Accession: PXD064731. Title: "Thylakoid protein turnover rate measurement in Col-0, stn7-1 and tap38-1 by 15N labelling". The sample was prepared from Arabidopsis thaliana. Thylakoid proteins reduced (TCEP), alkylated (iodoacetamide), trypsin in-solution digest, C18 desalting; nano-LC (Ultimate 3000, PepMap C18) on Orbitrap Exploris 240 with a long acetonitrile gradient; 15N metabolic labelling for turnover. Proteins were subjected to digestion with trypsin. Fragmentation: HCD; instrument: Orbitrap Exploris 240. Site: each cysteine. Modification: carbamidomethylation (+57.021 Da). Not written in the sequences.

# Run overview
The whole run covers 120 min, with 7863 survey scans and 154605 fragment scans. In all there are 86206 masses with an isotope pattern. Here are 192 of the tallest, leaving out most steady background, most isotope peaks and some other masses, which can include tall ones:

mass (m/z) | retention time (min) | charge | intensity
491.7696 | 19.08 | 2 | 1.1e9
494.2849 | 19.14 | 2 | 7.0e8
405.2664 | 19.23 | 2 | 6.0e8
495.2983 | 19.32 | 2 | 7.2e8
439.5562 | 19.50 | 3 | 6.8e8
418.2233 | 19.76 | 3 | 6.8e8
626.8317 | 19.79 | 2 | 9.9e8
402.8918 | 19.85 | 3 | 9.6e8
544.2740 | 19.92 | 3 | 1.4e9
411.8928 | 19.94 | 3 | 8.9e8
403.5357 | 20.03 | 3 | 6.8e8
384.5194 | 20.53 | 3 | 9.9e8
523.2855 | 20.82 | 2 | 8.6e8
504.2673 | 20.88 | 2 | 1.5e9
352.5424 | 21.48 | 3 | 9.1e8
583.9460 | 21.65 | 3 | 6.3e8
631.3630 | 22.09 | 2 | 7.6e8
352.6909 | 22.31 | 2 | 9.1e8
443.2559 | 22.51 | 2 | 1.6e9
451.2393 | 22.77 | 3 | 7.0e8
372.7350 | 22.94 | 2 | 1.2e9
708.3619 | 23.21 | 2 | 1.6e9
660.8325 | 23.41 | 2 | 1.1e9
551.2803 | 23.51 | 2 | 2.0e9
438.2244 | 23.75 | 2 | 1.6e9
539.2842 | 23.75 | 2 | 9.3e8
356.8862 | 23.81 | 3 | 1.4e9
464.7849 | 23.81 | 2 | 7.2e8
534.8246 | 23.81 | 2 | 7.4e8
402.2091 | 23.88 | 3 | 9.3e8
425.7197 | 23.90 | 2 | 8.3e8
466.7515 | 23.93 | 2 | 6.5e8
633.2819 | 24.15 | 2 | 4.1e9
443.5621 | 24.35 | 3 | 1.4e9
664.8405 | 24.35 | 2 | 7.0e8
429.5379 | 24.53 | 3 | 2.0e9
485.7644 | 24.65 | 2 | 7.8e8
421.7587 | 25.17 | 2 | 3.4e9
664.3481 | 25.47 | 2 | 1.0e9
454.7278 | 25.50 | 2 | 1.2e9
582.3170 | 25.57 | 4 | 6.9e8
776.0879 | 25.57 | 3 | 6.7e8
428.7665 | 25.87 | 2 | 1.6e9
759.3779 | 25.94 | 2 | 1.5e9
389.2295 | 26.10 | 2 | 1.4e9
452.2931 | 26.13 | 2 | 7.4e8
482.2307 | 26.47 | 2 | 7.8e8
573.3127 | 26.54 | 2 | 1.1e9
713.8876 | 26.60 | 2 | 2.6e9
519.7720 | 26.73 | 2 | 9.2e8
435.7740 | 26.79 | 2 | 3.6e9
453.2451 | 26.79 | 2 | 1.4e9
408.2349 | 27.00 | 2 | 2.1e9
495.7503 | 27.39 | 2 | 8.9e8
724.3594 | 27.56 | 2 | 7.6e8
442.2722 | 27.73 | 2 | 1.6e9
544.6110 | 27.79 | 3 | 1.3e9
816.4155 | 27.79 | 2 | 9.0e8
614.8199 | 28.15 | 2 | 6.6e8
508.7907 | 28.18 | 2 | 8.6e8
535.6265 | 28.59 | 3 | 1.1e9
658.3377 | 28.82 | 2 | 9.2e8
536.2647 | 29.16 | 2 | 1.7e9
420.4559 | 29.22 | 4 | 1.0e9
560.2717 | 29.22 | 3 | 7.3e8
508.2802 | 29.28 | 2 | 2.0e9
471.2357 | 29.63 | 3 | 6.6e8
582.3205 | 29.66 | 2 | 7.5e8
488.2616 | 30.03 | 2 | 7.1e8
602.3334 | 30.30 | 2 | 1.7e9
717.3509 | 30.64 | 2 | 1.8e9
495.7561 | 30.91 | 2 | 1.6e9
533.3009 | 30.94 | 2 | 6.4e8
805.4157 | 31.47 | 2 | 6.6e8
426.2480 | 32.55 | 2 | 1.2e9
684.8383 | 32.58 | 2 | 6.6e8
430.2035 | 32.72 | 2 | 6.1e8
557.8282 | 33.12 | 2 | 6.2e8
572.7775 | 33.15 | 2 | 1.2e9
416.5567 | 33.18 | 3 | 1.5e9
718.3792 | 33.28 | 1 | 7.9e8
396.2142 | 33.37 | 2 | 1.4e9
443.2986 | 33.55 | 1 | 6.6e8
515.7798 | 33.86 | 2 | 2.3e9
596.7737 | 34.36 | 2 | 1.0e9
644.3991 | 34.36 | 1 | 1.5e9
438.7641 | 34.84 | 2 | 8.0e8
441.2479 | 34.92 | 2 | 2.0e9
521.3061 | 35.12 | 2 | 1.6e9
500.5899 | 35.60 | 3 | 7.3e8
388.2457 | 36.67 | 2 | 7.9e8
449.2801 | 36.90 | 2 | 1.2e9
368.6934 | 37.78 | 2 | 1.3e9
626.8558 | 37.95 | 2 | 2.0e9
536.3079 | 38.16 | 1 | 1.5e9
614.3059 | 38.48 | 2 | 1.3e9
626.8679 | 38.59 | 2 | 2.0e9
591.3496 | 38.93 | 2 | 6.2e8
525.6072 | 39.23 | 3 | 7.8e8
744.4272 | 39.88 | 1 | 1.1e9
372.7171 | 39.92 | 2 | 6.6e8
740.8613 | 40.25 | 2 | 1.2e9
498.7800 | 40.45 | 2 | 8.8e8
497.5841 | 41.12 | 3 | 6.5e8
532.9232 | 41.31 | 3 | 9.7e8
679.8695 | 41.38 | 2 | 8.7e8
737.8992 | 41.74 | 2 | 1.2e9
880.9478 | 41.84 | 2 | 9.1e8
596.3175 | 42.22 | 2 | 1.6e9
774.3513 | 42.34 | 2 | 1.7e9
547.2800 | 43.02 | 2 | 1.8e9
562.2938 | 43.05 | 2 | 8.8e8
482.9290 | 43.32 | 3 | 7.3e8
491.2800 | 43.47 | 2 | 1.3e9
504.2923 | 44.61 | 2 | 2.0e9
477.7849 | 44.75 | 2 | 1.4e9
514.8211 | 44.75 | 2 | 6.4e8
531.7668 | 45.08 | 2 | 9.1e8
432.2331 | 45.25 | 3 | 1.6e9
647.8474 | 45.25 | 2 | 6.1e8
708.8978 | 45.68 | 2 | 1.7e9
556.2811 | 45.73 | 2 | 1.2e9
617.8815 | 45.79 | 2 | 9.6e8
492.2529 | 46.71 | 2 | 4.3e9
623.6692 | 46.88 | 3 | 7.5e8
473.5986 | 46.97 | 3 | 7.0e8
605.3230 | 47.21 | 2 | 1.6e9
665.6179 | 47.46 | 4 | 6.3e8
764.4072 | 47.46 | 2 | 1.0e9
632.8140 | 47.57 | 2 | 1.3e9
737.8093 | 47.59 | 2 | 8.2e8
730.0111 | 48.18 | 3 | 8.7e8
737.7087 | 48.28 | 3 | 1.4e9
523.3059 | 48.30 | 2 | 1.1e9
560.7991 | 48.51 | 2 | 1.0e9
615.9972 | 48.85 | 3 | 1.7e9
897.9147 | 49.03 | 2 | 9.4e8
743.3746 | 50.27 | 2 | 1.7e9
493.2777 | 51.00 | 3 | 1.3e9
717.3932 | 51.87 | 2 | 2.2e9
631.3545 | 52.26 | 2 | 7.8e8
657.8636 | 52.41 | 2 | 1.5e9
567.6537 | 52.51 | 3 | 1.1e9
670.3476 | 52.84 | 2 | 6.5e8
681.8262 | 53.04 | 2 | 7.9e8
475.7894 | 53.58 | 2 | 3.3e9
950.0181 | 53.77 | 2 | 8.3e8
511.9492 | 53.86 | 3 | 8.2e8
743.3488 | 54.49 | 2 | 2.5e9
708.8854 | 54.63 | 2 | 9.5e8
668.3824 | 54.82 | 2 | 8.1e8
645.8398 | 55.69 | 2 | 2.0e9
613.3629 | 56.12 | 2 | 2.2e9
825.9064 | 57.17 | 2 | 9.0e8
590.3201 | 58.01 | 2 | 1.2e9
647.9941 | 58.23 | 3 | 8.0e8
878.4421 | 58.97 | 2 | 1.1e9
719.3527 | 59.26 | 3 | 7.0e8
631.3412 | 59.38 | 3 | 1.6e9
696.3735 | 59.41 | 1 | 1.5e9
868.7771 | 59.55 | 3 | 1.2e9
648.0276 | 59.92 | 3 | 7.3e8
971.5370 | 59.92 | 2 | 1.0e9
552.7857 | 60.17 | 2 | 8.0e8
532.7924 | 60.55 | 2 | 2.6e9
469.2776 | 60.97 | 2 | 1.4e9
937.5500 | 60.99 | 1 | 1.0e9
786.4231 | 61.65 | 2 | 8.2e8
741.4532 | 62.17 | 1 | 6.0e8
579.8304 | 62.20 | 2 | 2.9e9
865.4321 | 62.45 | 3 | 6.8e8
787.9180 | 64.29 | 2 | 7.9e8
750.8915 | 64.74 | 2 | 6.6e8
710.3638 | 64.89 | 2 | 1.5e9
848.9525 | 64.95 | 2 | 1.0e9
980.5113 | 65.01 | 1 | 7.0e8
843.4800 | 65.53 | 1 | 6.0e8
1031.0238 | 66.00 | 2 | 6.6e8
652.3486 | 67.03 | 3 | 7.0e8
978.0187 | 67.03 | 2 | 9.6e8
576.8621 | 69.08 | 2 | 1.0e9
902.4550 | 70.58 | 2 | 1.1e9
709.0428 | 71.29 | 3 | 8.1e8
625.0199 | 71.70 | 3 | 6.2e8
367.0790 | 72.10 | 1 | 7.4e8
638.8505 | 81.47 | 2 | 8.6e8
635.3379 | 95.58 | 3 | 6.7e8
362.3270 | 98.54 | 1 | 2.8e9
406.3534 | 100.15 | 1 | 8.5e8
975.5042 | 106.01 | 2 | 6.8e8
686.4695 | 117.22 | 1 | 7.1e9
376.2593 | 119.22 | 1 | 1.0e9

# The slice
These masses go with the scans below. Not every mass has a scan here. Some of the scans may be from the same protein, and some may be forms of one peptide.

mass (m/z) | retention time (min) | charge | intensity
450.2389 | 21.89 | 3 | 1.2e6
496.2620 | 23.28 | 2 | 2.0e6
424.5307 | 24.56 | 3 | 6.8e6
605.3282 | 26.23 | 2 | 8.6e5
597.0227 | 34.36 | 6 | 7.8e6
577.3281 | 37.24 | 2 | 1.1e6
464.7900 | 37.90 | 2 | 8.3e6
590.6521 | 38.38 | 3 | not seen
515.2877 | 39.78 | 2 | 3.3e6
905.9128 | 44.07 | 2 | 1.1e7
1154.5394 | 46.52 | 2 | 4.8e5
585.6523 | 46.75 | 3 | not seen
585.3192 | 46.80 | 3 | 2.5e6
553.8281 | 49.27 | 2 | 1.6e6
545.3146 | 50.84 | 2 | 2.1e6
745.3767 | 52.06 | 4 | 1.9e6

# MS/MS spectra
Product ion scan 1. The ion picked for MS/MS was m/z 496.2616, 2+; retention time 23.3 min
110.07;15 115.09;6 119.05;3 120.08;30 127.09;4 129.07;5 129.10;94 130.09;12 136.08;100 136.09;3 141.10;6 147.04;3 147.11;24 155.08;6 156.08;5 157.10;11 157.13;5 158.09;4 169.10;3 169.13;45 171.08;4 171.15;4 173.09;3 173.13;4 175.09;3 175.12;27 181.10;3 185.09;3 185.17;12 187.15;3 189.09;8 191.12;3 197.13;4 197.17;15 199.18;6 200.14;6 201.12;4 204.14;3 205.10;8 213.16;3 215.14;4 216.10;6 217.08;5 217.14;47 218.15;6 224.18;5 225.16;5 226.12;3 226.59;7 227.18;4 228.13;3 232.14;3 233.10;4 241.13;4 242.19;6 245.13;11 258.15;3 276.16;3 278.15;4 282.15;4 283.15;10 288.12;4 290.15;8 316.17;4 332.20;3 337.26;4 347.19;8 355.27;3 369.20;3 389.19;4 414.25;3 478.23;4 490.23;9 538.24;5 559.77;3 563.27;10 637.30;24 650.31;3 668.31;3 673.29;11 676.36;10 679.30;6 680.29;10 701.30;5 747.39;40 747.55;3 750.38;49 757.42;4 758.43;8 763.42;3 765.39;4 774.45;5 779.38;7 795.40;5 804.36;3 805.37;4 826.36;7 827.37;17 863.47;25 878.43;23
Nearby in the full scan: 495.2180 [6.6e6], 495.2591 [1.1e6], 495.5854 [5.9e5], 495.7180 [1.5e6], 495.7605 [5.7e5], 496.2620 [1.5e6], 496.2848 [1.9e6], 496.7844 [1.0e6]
Ranking:
- IMAISEAEK - 0.99
From: hypothetical protein (AN1_LOCUS7394, A0A654ERL1)
Fragment matches:
* 129.10 = y1-H2O
* 130.09 = y1-NH3
* 147.11 = y1
* 217.14 = a2
* 245.13 = b2
* 258.15 = y2-H2O
* 276.16 = y2
* 316.17 = b3
* 347.19 = y3
* 563.27 = y5
* 676.36 = y6
* 747.39 = y7
* 878.43 = y8

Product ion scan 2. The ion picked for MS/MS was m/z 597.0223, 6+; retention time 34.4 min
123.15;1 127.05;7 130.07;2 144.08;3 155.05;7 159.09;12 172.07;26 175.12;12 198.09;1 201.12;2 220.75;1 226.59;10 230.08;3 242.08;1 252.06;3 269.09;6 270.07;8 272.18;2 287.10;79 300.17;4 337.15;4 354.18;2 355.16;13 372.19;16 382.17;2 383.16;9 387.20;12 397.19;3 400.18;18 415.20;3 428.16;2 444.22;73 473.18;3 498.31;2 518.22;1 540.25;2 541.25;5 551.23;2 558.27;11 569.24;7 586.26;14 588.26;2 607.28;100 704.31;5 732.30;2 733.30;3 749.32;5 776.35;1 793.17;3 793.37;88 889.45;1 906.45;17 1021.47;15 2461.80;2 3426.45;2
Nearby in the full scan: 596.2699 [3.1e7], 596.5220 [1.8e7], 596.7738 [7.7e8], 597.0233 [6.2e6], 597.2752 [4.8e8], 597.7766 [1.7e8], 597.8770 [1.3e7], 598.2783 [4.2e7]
Ranking: no peptide assigned

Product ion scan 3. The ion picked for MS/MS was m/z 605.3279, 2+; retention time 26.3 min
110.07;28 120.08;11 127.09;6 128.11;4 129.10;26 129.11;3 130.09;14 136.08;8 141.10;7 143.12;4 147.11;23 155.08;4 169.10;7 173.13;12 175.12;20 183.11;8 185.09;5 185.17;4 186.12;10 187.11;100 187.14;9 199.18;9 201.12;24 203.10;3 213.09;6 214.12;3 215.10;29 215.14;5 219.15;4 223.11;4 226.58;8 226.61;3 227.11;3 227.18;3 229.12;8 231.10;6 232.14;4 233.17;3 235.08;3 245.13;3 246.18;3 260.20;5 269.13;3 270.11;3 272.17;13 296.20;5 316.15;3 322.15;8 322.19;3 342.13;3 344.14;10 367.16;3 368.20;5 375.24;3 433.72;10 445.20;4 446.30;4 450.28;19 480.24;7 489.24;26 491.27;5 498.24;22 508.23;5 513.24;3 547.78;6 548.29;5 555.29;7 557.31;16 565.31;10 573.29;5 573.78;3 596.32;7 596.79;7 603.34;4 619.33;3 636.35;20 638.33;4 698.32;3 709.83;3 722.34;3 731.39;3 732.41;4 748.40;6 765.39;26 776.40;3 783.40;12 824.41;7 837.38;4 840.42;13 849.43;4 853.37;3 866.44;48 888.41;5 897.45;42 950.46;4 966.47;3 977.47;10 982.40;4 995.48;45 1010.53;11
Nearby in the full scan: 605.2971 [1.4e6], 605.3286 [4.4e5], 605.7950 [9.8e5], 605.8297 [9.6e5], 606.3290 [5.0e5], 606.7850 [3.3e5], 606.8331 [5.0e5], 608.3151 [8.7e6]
Ranking:
- EVLHQDDLLK - 0.90
From: ATP-dependent zinc metalloprotease FTSH 3, mitochondrial (FTSH3, Q84WU8)
Fragment matches:
* 110.07 = immonium H
* 129.10 = y1-H2O
* 130.09 = y1-NH3
* 147.11 = y1
* 201.12 = a2
* 229.12 = b2
* 260.20 = y2
* 491.27 = y8++
* 596.32 = prec-H2O++
* 603.34 = y5
* 722.34 = b6
* 731.39 = y6
* 837.38 = b7
* 950.46 = b8

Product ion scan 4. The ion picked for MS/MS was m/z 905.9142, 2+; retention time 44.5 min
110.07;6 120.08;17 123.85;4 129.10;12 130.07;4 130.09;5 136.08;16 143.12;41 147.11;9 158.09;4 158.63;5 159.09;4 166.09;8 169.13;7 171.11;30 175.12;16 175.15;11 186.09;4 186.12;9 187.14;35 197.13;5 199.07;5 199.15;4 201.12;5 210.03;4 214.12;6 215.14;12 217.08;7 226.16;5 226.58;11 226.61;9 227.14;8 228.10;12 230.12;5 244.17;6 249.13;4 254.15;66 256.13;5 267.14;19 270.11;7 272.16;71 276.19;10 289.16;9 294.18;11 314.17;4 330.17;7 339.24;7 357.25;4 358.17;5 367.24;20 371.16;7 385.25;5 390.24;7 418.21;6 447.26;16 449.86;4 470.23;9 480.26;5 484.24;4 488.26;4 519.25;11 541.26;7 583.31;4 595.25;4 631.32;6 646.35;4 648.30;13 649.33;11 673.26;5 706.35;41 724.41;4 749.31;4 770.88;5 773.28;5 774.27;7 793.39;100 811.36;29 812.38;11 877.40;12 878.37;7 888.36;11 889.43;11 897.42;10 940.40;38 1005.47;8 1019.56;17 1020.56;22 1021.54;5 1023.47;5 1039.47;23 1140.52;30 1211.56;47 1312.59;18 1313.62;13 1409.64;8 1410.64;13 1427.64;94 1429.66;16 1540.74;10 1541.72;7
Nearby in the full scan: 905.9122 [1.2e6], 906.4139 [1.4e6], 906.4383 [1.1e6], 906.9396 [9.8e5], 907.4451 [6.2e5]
Ranking: no reliable match
Several fragments fit a peptide of similar m/z: GITINTATVEYETENR, charge 2, m/z 905.94; its peaks: b2 171.11, y1 175.12, b3 272.16, y2 289.16, y4 519.25, y5 648.30, y6 811.36, y7 940.40, y8 1039.47, y9 1140.52, y10 1211.56, y11 1312.59

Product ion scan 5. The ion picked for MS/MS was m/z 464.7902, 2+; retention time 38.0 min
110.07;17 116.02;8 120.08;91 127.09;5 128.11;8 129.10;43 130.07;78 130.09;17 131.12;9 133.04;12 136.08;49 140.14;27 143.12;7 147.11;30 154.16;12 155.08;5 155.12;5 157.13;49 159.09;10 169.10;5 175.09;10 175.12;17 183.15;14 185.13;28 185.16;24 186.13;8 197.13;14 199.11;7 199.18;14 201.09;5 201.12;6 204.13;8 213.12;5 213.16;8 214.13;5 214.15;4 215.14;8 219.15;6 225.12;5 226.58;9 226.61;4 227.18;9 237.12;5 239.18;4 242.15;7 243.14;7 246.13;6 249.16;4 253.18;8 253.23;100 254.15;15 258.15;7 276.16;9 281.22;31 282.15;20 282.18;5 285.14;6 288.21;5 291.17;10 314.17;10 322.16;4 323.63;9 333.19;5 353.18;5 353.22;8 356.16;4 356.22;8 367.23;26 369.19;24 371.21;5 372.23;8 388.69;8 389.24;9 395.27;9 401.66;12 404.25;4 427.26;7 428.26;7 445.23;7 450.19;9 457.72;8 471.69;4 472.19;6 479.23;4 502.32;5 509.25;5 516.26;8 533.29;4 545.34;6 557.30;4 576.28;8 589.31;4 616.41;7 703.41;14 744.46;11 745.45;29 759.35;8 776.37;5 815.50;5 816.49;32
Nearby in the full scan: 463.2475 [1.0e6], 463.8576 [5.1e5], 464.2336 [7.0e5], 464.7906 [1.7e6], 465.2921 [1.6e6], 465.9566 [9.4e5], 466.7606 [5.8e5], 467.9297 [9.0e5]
Ranking:
- IAELLLEK - 0.85
From: ATP-dependent zinc metalloprotease FTSH 3, mitochondrial (FTSH3, Q84WU8) (or a close relative)
Fragment matches:
* 129.10 = y1-H2O
* 130.09 = y1-NH3
* 147.11 = y1
* 157.13 = a2
* 185.13 = b2
* 258.15 = y2-H2O
* 276.16 = y2
* 314.17 = b3
* 389.24 = y3
* 427.26 = b4
* 502.32 = y4
* 744.46 = y6

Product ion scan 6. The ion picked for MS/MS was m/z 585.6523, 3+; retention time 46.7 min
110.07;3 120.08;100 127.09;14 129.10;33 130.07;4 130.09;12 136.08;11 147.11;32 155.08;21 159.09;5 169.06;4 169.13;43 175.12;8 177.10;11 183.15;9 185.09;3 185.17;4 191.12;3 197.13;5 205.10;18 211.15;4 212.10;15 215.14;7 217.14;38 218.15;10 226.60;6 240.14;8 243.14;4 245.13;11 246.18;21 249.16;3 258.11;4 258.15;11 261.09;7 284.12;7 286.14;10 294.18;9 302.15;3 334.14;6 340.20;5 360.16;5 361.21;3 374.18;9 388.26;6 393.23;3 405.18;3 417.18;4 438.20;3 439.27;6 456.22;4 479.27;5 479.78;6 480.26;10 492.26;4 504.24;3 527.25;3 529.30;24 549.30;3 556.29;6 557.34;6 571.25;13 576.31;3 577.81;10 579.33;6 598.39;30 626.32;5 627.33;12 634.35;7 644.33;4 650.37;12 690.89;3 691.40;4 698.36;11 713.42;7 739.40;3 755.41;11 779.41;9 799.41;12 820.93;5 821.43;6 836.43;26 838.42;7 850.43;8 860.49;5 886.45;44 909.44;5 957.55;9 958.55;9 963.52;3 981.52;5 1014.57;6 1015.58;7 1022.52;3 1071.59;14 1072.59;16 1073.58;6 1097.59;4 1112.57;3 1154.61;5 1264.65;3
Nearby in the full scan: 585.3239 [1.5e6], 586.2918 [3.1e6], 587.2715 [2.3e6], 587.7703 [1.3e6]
Ranking:
- LMELLGPEKVDPADVK at M+1 - 0.99
From: Probable zinc metalloprotease EGY1, chloroplastic (EGY1, Q949Y5)
Fragment matches:
* 129.10 = y1-H2O
* 130.09 = y1-NH3
* 147.11 = y1
* 217.14 = a2
* 245.13 = b2
* 246.18 = y2
* 284.12 = int(GPE)
* 286.14 = int(ADV)
* 361.21 = y3
* 374.18 = b3
* 492.26 = y9-NH3++
* 529.30 = y5
* 549.30 = y10++
* 577.81 = y11++
* 626.32 = y6-H2O
* 627.33 = y6-H2O isotope
* 634.35 = y12++
* 644.33 = y6
* 690.89 = y13++
* 691.40 = y13++ isotope
* 755.41 = y14++
* 820.93 = y15++
* 821.43 = y15++ isotope
* 1097.59 = y10
* 1154.61 = y11

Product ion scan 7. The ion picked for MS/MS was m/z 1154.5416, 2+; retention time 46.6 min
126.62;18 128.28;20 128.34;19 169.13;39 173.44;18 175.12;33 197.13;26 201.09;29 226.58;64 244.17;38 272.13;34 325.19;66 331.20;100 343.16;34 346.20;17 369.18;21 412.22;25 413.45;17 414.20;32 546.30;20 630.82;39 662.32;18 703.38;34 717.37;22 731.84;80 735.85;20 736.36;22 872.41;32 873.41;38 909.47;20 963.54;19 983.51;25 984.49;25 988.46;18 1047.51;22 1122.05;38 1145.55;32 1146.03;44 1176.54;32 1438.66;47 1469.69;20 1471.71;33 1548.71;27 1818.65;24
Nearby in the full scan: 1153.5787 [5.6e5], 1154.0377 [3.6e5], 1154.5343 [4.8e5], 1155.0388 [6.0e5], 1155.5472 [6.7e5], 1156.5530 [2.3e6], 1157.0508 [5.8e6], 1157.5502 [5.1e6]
Ranking:
- AEAAAAGGGNVFDEGDTAAMAVSPK at M+1 - 0.85
From: ADP,ATP carrier protein 2, chloroplastic (AATP2, P92935)
Fragment matches:
* 201.09 = b2
* 244.17 = y2
* 272.13 = b3
* 331.20 = y3
* 343.16 = b4
* 414.20 = b5
* 703.38 = y7
* 1047.51 = y11
* 1176.54 = y12
* 1438.66 = y14

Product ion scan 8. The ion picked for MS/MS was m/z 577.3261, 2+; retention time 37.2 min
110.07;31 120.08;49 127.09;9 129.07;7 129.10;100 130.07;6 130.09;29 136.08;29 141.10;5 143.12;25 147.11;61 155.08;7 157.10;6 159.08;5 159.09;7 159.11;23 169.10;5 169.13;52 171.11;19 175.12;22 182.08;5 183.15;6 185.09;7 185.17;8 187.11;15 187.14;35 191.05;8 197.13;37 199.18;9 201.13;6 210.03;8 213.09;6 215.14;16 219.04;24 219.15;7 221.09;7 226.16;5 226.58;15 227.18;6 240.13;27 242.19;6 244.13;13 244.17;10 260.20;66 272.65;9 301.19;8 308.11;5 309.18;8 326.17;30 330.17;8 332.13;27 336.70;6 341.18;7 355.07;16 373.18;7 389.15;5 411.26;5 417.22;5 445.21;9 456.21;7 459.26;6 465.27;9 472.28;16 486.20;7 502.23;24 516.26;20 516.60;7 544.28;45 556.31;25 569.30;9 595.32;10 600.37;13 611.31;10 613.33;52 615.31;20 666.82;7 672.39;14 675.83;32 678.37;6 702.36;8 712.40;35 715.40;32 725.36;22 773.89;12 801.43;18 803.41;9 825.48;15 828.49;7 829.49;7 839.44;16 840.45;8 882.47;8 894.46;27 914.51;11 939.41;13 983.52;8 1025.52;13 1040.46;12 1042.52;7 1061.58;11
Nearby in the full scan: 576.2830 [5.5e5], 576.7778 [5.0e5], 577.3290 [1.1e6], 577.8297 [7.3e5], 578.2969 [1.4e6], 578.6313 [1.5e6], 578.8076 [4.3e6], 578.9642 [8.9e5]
Ranking:
- [Gln->pyro-Glu]-QITIDKPDIK - 0.90
From: ATP-dependent zinc metalloprotease FTSH 3, mitochondrial (FTSH3, Q84WU8) (or a close relative)
Fragment matches:
* 129.10 = y1-H2O
* 130.09 = y1-NH3
* 147.11 = y1
* 197.13 = a2
* 242.19 = y2-H2O
* 260.20 = y2
* 326.17 = b3
* 465.27 = y8++
* 472.28 = y4
* 600.37 = y5
* 715.40 = y6
* 828.49 = y7
* 829.49 = y7 isotope
* 894.46 = b8
Another precursor seems to contribute: VSPVECFLEKPNTGR, charge 3, m/z 578.30; its peaks: y1 175.12, b2 187.11, y5 544.28, y6 672.39, y7 801.43, y8 914.51, y9 1061.58

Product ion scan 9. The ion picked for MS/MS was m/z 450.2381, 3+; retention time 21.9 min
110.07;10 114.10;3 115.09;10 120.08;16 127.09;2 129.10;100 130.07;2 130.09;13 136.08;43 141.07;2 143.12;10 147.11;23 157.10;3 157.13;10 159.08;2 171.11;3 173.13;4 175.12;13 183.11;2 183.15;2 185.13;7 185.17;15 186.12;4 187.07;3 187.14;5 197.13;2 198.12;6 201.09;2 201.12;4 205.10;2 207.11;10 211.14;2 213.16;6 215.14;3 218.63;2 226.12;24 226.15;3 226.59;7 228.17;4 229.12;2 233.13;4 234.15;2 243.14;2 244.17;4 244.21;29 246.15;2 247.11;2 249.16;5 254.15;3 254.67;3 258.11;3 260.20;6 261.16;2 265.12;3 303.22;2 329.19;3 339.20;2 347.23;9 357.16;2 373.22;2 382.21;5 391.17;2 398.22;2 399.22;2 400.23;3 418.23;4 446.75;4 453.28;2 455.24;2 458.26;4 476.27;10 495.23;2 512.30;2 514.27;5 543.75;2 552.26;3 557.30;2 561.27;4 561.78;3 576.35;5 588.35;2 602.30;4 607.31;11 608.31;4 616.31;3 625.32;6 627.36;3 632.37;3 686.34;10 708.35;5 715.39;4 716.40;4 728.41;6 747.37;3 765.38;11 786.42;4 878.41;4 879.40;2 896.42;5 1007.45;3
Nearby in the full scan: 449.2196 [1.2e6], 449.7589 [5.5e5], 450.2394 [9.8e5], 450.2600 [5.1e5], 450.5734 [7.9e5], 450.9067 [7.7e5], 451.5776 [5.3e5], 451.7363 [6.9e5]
Ranking:
- VKPQMGTMESLK - 0.99
From: ADP,ATP carrier protein 2, chloroplastic (AATP2, P92935)
Fragment matches:
* 129.10 = y1-H2O
* 130.09 = y1-NH3
* 147.11 = y1
* 211.14 = b2-NH3
* 218.63 = b4-NH3++
* 228.17 = b2
* 260.20 = y2
* 347.23 = y3
* 357.16 = int(PQM)
* 453.28 = b4
* 458.26 = y4-H2O
* 476.27 = y4
* 552.26 = y10-H2O++
* 561.27 = y10++
* 607.31 = y5
* 616.31 = y11-H2O++
* 625.32 = y11++
* 708.35 = y6
* 747.37 = y7-H2O
* 765.38 = y7
* 878.41 = y8-H2O
* 879.40 = y8-NH3
* 896.42 = y8
* 1007.45 = y9-NH3

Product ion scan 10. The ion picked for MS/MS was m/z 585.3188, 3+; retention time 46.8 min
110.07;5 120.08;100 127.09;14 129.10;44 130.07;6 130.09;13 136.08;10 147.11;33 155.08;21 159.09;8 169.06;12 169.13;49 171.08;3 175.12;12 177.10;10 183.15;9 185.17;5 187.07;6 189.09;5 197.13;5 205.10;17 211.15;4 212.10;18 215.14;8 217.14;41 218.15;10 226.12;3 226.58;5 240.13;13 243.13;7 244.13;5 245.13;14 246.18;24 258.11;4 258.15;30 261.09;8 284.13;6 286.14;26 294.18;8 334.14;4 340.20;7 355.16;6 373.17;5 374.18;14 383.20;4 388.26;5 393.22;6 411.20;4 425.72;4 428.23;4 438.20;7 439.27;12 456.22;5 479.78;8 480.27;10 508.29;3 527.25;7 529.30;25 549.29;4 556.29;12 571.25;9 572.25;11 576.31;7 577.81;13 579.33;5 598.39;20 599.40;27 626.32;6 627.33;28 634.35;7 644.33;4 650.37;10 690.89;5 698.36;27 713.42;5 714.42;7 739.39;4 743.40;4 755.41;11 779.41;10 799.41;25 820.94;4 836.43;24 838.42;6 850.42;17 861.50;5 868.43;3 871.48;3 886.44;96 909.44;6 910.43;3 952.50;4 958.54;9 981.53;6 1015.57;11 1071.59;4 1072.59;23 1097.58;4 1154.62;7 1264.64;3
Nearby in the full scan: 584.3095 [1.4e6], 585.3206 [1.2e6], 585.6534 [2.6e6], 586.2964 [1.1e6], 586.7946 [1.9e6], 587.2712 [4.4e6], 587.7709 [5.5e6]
Ranking:
- LMELLGPEKVDPADVK - 0.99
From: Probable zinc metalloprotease EGY1, chloroplastic (EGY1, Q949Y5)
Fragment matches:
* 129.10 = y1-H2O
* 130.09 = y1-NH3
* 147.11 = y1
* 217.14 = a2
* 245.13 = b2
* 246.18 = y2
* 374.18 = b3
* 529.30 = y5
* 549.29 = y10++
* 577.81 = y11++
* 626.32 = y6-H2O
* 634.35 = y12++
* 644.33 = y6
* 690.89 = y13++
* 743.40 = y7
* 755.41 = y14++
* 820.94 = y15++
* 871.48 = y8
* 1097.58 = y10
* 1154.62 = y11

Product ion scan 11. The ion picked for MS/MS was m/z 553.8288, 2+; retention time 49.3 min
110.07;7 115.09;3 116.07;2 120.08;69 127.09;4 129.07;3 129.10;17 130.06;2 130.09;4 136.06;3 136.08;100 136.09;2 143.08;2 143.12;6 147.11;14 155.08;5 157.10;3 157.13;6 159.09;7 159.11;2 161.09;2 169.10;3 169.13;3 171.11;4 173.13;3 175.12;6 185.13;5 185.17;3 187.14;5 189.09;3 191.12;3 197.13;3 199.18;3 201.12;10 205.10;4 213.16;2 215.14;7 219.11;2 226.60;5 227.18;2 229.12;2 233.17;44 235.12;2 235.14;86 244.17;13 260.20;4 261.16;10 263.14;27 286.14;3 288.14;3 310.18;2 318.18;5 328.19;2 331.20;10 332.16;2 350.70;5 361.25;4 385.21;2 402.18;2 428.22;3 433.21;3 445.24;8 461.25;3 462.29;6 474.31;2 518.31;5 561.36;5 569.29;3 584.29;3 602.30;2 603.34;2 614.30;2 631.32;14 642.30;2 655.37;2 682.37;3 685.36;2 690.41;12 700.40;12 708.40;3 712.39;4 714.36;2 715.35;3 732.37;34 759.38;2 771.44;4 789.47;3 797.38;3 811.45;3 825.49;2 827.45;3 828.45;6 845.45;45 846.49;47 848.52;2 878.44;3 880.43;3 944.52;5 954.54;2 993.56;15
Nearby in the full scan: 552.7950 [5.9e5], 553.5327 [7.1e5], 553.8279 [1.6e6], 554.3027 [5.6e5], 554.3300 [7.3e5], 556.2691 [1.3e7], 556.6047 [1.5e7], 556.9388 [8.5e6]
Ranking:
- IFGVEVTTLK - 0.99
From: ADP,ATP carrier protein 2, chloroplastic (AATP2, P92935)
Fragment matches:
* 120.08 = immonium F
* 129.10 = y1-H2O
* 130.09 = y1-NH3
* 147.11 = y1
* 233.17 = a2
* 260.20 = y2
* 261.16 = b2
* 286.14 = int(GVE)
* 310.18 = int(VEV-H2O)
* 318.18 = b3
* 328.19 = int(VEV)
* 361.25 = y3
* 385.21 = int(GVEV)
* 433.21 = int(FGVE)
* 462.29 = y4
* 561.36 = y5
* 690.41 = y6
* 789.47 = y7
* 846.49 = y8
* 993.56 = y9

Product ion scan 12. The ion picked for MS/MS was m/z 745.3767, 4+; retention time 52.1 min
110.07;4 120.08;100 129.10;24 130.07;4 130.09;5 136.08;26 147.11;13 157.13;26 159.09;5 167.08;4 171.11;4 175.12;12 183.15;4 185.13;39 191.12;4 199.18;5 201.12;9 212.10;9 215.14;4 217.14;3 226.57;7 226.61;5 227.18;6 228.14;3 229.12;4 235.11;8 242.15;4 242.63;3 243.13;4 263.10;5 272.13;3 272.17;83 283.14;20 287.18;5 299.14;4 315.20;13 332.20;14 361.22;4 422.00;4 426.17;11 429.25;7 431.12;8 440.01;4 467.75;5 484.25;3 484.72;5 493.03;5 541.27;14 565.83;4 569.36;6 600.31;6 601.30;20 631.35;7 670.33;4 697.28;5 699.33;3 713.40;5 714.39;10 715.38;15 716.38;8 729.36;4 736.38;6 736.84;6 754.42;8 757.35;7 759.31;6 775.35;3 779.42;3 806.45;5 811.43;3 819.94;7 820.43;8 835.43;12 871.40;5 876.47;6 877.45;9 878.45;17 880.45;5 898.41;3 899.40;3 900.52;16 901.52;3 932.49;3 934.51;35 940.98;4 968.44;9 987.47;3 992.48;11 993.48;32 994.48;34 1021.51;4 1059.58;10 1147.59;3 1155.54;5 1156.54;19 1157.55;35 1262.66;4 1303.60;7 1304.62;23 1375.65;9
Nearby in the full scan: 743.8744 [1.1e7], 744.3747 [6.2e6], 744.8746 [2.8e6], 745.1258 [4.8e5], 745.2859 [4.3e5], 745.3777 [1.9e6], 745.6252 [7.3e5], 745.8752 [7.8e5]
Ranking:
- KLVEVASDKYNLFMIEEPNSEGPDPR at M+1 - 0.99
From: Probable zinc metalloprotease EGY1, chloroplastic (EGY1, Q949Y5)
Fragment matches:
* 120.08 = immonium F
* 136.08 = immonium Y
* 175.12 = y1
* 242.63 = y4++
* 272.17 = y2
* 299.14 = int(PNS)
* 484.25 = y4
* 484.72 = y9++
* 541.27 = y5
* 569.36 = b5
* 670.33 = y6
* 754.42 = b13++
* 757.35 = y7
* 811.43 = b14-NH3++
* 819.94 = b14++
* 820.43 = b14++ isotope
* 871.40 = y8
* 876.47 = b15++
* 932.49 = b16-NH3++
* 940.98 = b16++
* 968.44 = y9

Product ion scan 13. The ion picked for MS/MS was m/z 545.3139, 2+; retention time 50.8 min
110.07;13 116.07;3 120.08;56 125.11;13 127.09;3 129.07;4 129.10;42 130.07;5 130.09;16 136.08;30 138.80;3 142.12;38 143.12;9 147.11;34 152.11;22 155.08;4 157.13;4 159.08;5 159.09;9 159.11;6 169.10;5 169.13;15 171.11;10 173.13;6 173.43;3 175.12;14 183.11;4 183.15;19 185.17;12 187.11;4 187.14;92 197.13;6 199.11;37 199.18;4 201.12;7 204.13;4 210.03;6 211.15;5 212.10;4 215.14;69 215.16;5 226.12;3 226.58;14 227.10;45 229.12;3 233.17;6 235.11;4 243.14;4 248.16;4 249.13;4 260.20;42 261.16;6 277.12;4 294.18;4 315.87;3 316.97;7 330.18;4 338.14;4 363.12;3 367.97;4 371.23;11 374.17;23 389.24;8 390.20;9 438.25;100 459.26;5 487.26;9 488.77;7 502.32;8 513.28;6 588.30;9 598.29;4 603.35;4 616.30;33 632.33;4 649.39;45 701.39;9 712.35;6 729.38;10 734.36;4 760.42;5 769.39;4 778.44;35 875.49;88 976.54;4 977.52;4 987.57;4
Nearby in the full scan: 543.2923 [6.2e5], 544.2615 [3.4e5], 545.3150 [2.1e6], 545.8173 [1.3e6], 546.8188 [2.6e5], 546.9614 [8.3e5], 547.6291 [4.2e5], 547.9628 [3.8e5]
Ranking:
- LTPEFLELK - 0.99
From: hypothetical protein (AN1_LOCUS7394, A0A654ERL1)
Fragment matches:
* 120.08 = immonium F
* 129.10 = y1-H2O
* 130.09 = y1-NH3
* 147.11 = y1
* 171.11 = int(TP-CO)
* 187.14 = a2
* 197.13 = b2-H2O
* 199.11 = int(TP)
* 215.14 = b2
* 227.10 = int(PE)
* 233.17 = int(FL-CO)
* 243.14 = int(LE)
* 249.13 = int(EF-CO)
* 260.20 = y2
* 261.16 = int(FL)
* 277.12 = int(EF)
* 294.18 = b3-H2O
* 371.23 = y3-H2O
* 374.17 = int(PEF)
* 389.24 = y3
* 390.20 = int(EFL)
* 438.25 = y7++
* 487.26 = int(PEFL)
* 488.77 = y8++
* 502.32 = y4
* 588.30 = b5
* 616.30 = int(PEFLE)
* 649.39 = y5
* 701.39 = b6
* 729.38 = int(PEFLEL)
* 760.42 = y6-H2O
* 778.44 = y6
* 875.49 = y7
* 976.54 = y8

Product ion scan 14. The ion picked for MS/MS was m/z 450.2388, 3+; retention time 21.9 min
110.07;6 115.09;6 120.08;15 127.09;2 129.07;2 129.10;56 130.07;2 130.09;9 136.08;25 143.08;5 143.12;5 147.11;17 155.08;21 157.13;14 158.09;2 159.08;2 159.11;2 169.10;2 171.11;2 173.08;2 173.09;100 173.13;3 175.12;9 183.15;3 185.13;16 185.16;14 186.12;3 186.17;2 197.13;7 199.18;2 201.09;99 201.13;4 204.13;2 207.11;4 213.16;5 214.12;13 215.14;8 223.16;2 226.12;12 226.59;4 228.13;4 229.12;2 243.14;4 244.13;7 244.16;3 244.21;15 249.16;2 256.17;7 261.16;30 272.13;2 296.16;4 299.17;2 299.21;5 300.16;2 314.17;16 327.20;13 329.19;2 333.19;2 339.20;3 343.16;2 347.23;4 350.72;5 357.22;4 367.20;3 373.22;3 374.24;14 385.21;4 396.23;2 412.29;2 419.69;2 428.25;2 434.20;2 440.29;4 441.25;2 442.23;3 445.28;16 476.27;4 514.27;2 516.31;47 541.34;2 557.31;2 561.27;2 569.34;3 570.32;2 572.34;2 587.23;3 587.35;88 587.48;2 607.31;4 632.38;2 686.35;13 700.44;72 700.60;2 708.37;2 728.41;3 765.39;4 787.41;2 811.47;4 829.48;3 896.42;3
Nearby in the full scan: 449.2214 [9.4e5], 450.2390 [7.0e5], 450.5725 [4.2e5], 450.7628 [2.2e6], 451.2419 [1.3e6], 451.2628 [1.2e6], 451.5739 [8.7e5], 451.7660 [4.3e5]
The same precursor as scan 9 and at about the same time. Shared peaks include that scan's y1, y3, y4, y5, y7, y8 and y10++.
Ranking:
- VKPQMGTMESLK - 0.90
From: ADP,ATP carrier protein 2, chloroplastic (AATP2, P92935)
Fragment matches:
* 129.10 = y1-H2O
* 130.09 = y1-NH3
* 147.11 = y1
* 347.23 = y3
* 476.27 = y4
* 561.27 = y10++
* 607.31 = y5
* 708.37 = y6
* 765.39 = y7
* 896.42 = y8
Another precursor seems to contribute: AEIAAALNK, charge 2, m/z 450.76; its peaks: b2 201.09, y2 261.16, b3 314.17, y3 374.24, b4 385.21, y4 445.28, y5 516.31, y6 587.35, y7 700.44, y8 829.48

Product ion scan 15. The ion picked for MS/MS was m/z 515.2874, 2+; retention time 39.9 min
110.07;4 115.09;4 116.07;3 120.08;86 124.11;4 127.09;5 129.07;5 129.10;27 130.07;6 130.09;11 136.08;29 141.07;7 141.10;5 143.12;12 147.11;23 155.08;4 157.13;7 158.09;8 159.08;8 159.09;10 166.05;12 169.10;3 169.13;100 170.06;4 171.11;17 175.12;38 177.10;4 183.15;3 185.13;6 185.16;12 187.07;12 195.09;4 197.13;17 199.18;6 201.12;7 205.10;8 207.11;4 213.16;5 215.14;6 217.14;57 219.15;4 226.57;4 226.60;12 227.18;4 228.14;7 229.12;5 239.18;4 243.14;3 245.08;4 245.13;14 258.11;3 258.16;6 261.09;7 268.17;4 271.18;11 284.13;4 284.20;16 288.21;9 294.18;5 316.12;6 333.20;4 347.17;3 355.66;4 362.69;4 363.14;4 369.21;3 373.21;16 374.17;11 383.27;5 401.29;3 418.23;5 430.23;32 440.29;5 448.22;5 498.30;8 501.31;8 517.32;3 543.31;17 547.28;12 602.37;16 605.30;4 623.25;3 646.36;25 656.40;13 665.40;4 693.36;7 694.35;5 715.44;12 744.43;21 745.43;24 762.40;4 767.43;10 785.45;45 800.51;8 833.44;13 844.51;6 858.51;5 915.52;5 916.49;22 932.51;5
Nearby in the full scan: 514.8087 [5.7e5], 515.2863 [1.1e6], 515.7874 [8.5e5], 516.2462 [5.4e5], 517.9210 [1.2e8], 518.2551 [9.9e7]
Against scan 10, this peptide measures about 724.37 Da lighter. Recurring here: that scan's b2, b3 and y1. Shifted by that mass: that scan's y10 to 373.21 (y3 here), y11 to 430.23 (y4 here).
Ranking:
- LMELLGPEK - 0.99
From: Probable zinc metalloprotease EGY1, chloroplastic (EGY1, Q949Y5)
Fragment matches:
* 129.10 = y1-H2O
* 130.09 = y1-NH3
* 147.11 = y1
* 217.14 = a2
* 245.13 = b2
* 268.17 = int(LGP)
* 284.13 = int(GPE)
* 373.21 = y3
* 374.17 = b3
* 430.23 = y4
* 543.31 = y5
* 656.40 = y6
* 767.43 = y7-H2O
* 785.45 = y7
* 916.49 = y8
Another precursor seems to contribute: VALVVVTGDR, charge 2, m/z 514.81; its peaks: b2 171.11, y1 175.12, b3 284.20, b4 383.27, y4 448.22, y6 646.36, y8 858.51

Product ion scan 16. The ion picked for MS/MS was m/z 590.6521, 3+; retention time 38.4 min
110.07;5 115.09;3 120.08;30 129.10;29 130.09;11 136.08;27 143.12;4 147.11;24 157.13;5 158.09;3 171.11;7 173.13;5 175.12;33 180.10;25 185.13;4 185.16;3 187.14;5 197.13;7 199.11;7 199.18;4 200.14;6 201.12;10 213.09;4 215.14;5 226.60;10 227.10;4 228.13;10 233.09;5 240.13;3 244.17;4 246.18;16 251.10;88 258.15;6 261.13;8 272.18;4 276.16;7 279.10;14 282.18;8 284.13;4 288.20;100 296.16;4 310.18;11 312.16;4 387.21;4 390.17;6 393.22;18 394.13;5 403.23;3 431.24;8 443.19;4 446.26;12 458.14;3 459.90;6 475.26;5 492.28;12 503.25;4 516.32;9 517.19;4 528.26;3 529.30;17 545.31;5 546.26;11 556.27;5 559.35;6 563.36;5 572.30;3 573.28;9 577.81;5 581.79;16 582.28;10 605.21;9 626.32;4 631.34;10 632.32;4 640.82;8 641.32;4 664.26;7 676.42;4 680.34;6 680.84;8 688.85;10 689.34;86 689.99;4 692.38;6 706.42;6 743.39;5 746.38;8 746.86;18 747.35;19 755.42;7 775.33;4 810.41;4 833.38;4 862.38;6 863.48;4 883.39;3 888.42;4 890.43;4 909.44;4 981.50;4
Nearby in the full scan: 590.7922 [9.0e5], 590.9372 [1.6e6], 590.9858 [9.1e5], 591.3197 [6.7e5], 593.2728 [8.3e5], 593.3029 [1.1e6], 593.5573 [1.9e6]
Against scan 10, this peptide measures about 16.00 Da heavier. Recurring here: scan 10's y1, y2, y5, y7, y11++ and y14++. Moved by the same mass: that scan's b2 to 261.13, b3 to 390.17.
Ranking:
- LM[Oxidation]ELLGPEKVDPADVK - 0.90
From: Probable zinc metalloprotease EGY1, chloroplastic (EGY1, Q949Y5)
Fragment matches:
* 129.10 = y1-H2O
* 130.09 = y1-NH3
* 147.11 = y1
* 197.13 = b2-CH4SO
* 246.18 = y2
* 261.13 = b2
* 390.17 = b3
* 475.26 = a4
* 503.25 = b4
* 529.30 = y5
* 577.81 = y11++
* 626.32 = y6-H2O
* 743.39 = y7
* 755.42 = y14++
Another precursor seems to contribute: DYDPTNRYNDLLDR, charge 3, m/z 590.61; its peaks: y1 175.12, b2 279.10, b3 394.13, y3 403.23, y4 516.32, y5 631.34

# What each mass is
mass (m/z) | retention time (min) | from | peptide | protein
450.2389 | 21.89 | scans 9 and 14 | VKPQMGTMESLK | AATP2
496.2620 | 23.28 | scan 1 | IMAISEAEK | hypothetical protein (A0A654ERL1)
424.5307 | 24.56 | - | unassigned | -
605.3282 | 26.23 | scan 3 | EVLHQDDLLK | FTSH3
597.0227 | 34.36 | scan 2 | unassigned | -
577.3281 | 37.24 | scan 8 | [Gln->pyro-Glu]-QITIDKPDIK | FTSH3 (or a close relative)
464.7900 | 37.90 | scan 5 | IAELLLEK | FTSH3 (or a close relative)
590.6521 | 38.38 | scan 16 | LM[Oxidation]ELLGPEKVDPADVK | EGY1
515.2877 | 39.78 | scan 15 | LMELLGPEK | EGY1
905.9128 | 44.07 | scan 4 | unassigned | -
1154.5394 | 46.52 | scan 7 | AEAAAAGGGNVFDEGDTAAMAVSPK at M+1 | AATP2
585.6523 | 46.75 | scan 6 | LMELLGPEKVDPADVK at M+1 | EGY1
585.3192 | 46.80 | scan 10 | LMELLGPEKVDPADVK | EGY1
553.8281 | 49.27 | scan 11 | IFGVEVTTLK | AATP2
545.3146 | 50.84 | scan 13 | LTPEFLELK | hypothetical protein (A0A654ERL1)
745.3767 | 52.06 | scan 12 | KLVEVASDKYNLFMIEEPNSEGPDPR at M+1 | EGY1

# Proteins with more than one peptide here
- Scans 1 and 13: 2 peptides of hypothetical protein (AN1_LOCUS7394, A0A654ERL1). These scans cover residues 236-244 and 300-308 of its 356 residues.
- Scans 3, 5 and 8: 3 peptides of ATP-dependent zinc metalloprotease FTSH 3, mitochondrial (FTSH3, Q84WU8). These scans cover residues 486-495 and 738-755 of its 809 residues. 2 of the peptides could also come from a close relative.
- Scans 6, 10, 12, 15 and 16: 3 peptides of Probable zinc metalloprotease EGY1, chloroplastic (EGY1, Q949Y5). These scans cover residues 130-145 and 192-217 of its 548 residues.
- Scans 7, 9, 11 and 14: 3 peptides of ADP,ATP carrier protein 2, chloroplastic (AATP2, P92935). These scans cover residues 77-111 and 346-357 of its 618 residues.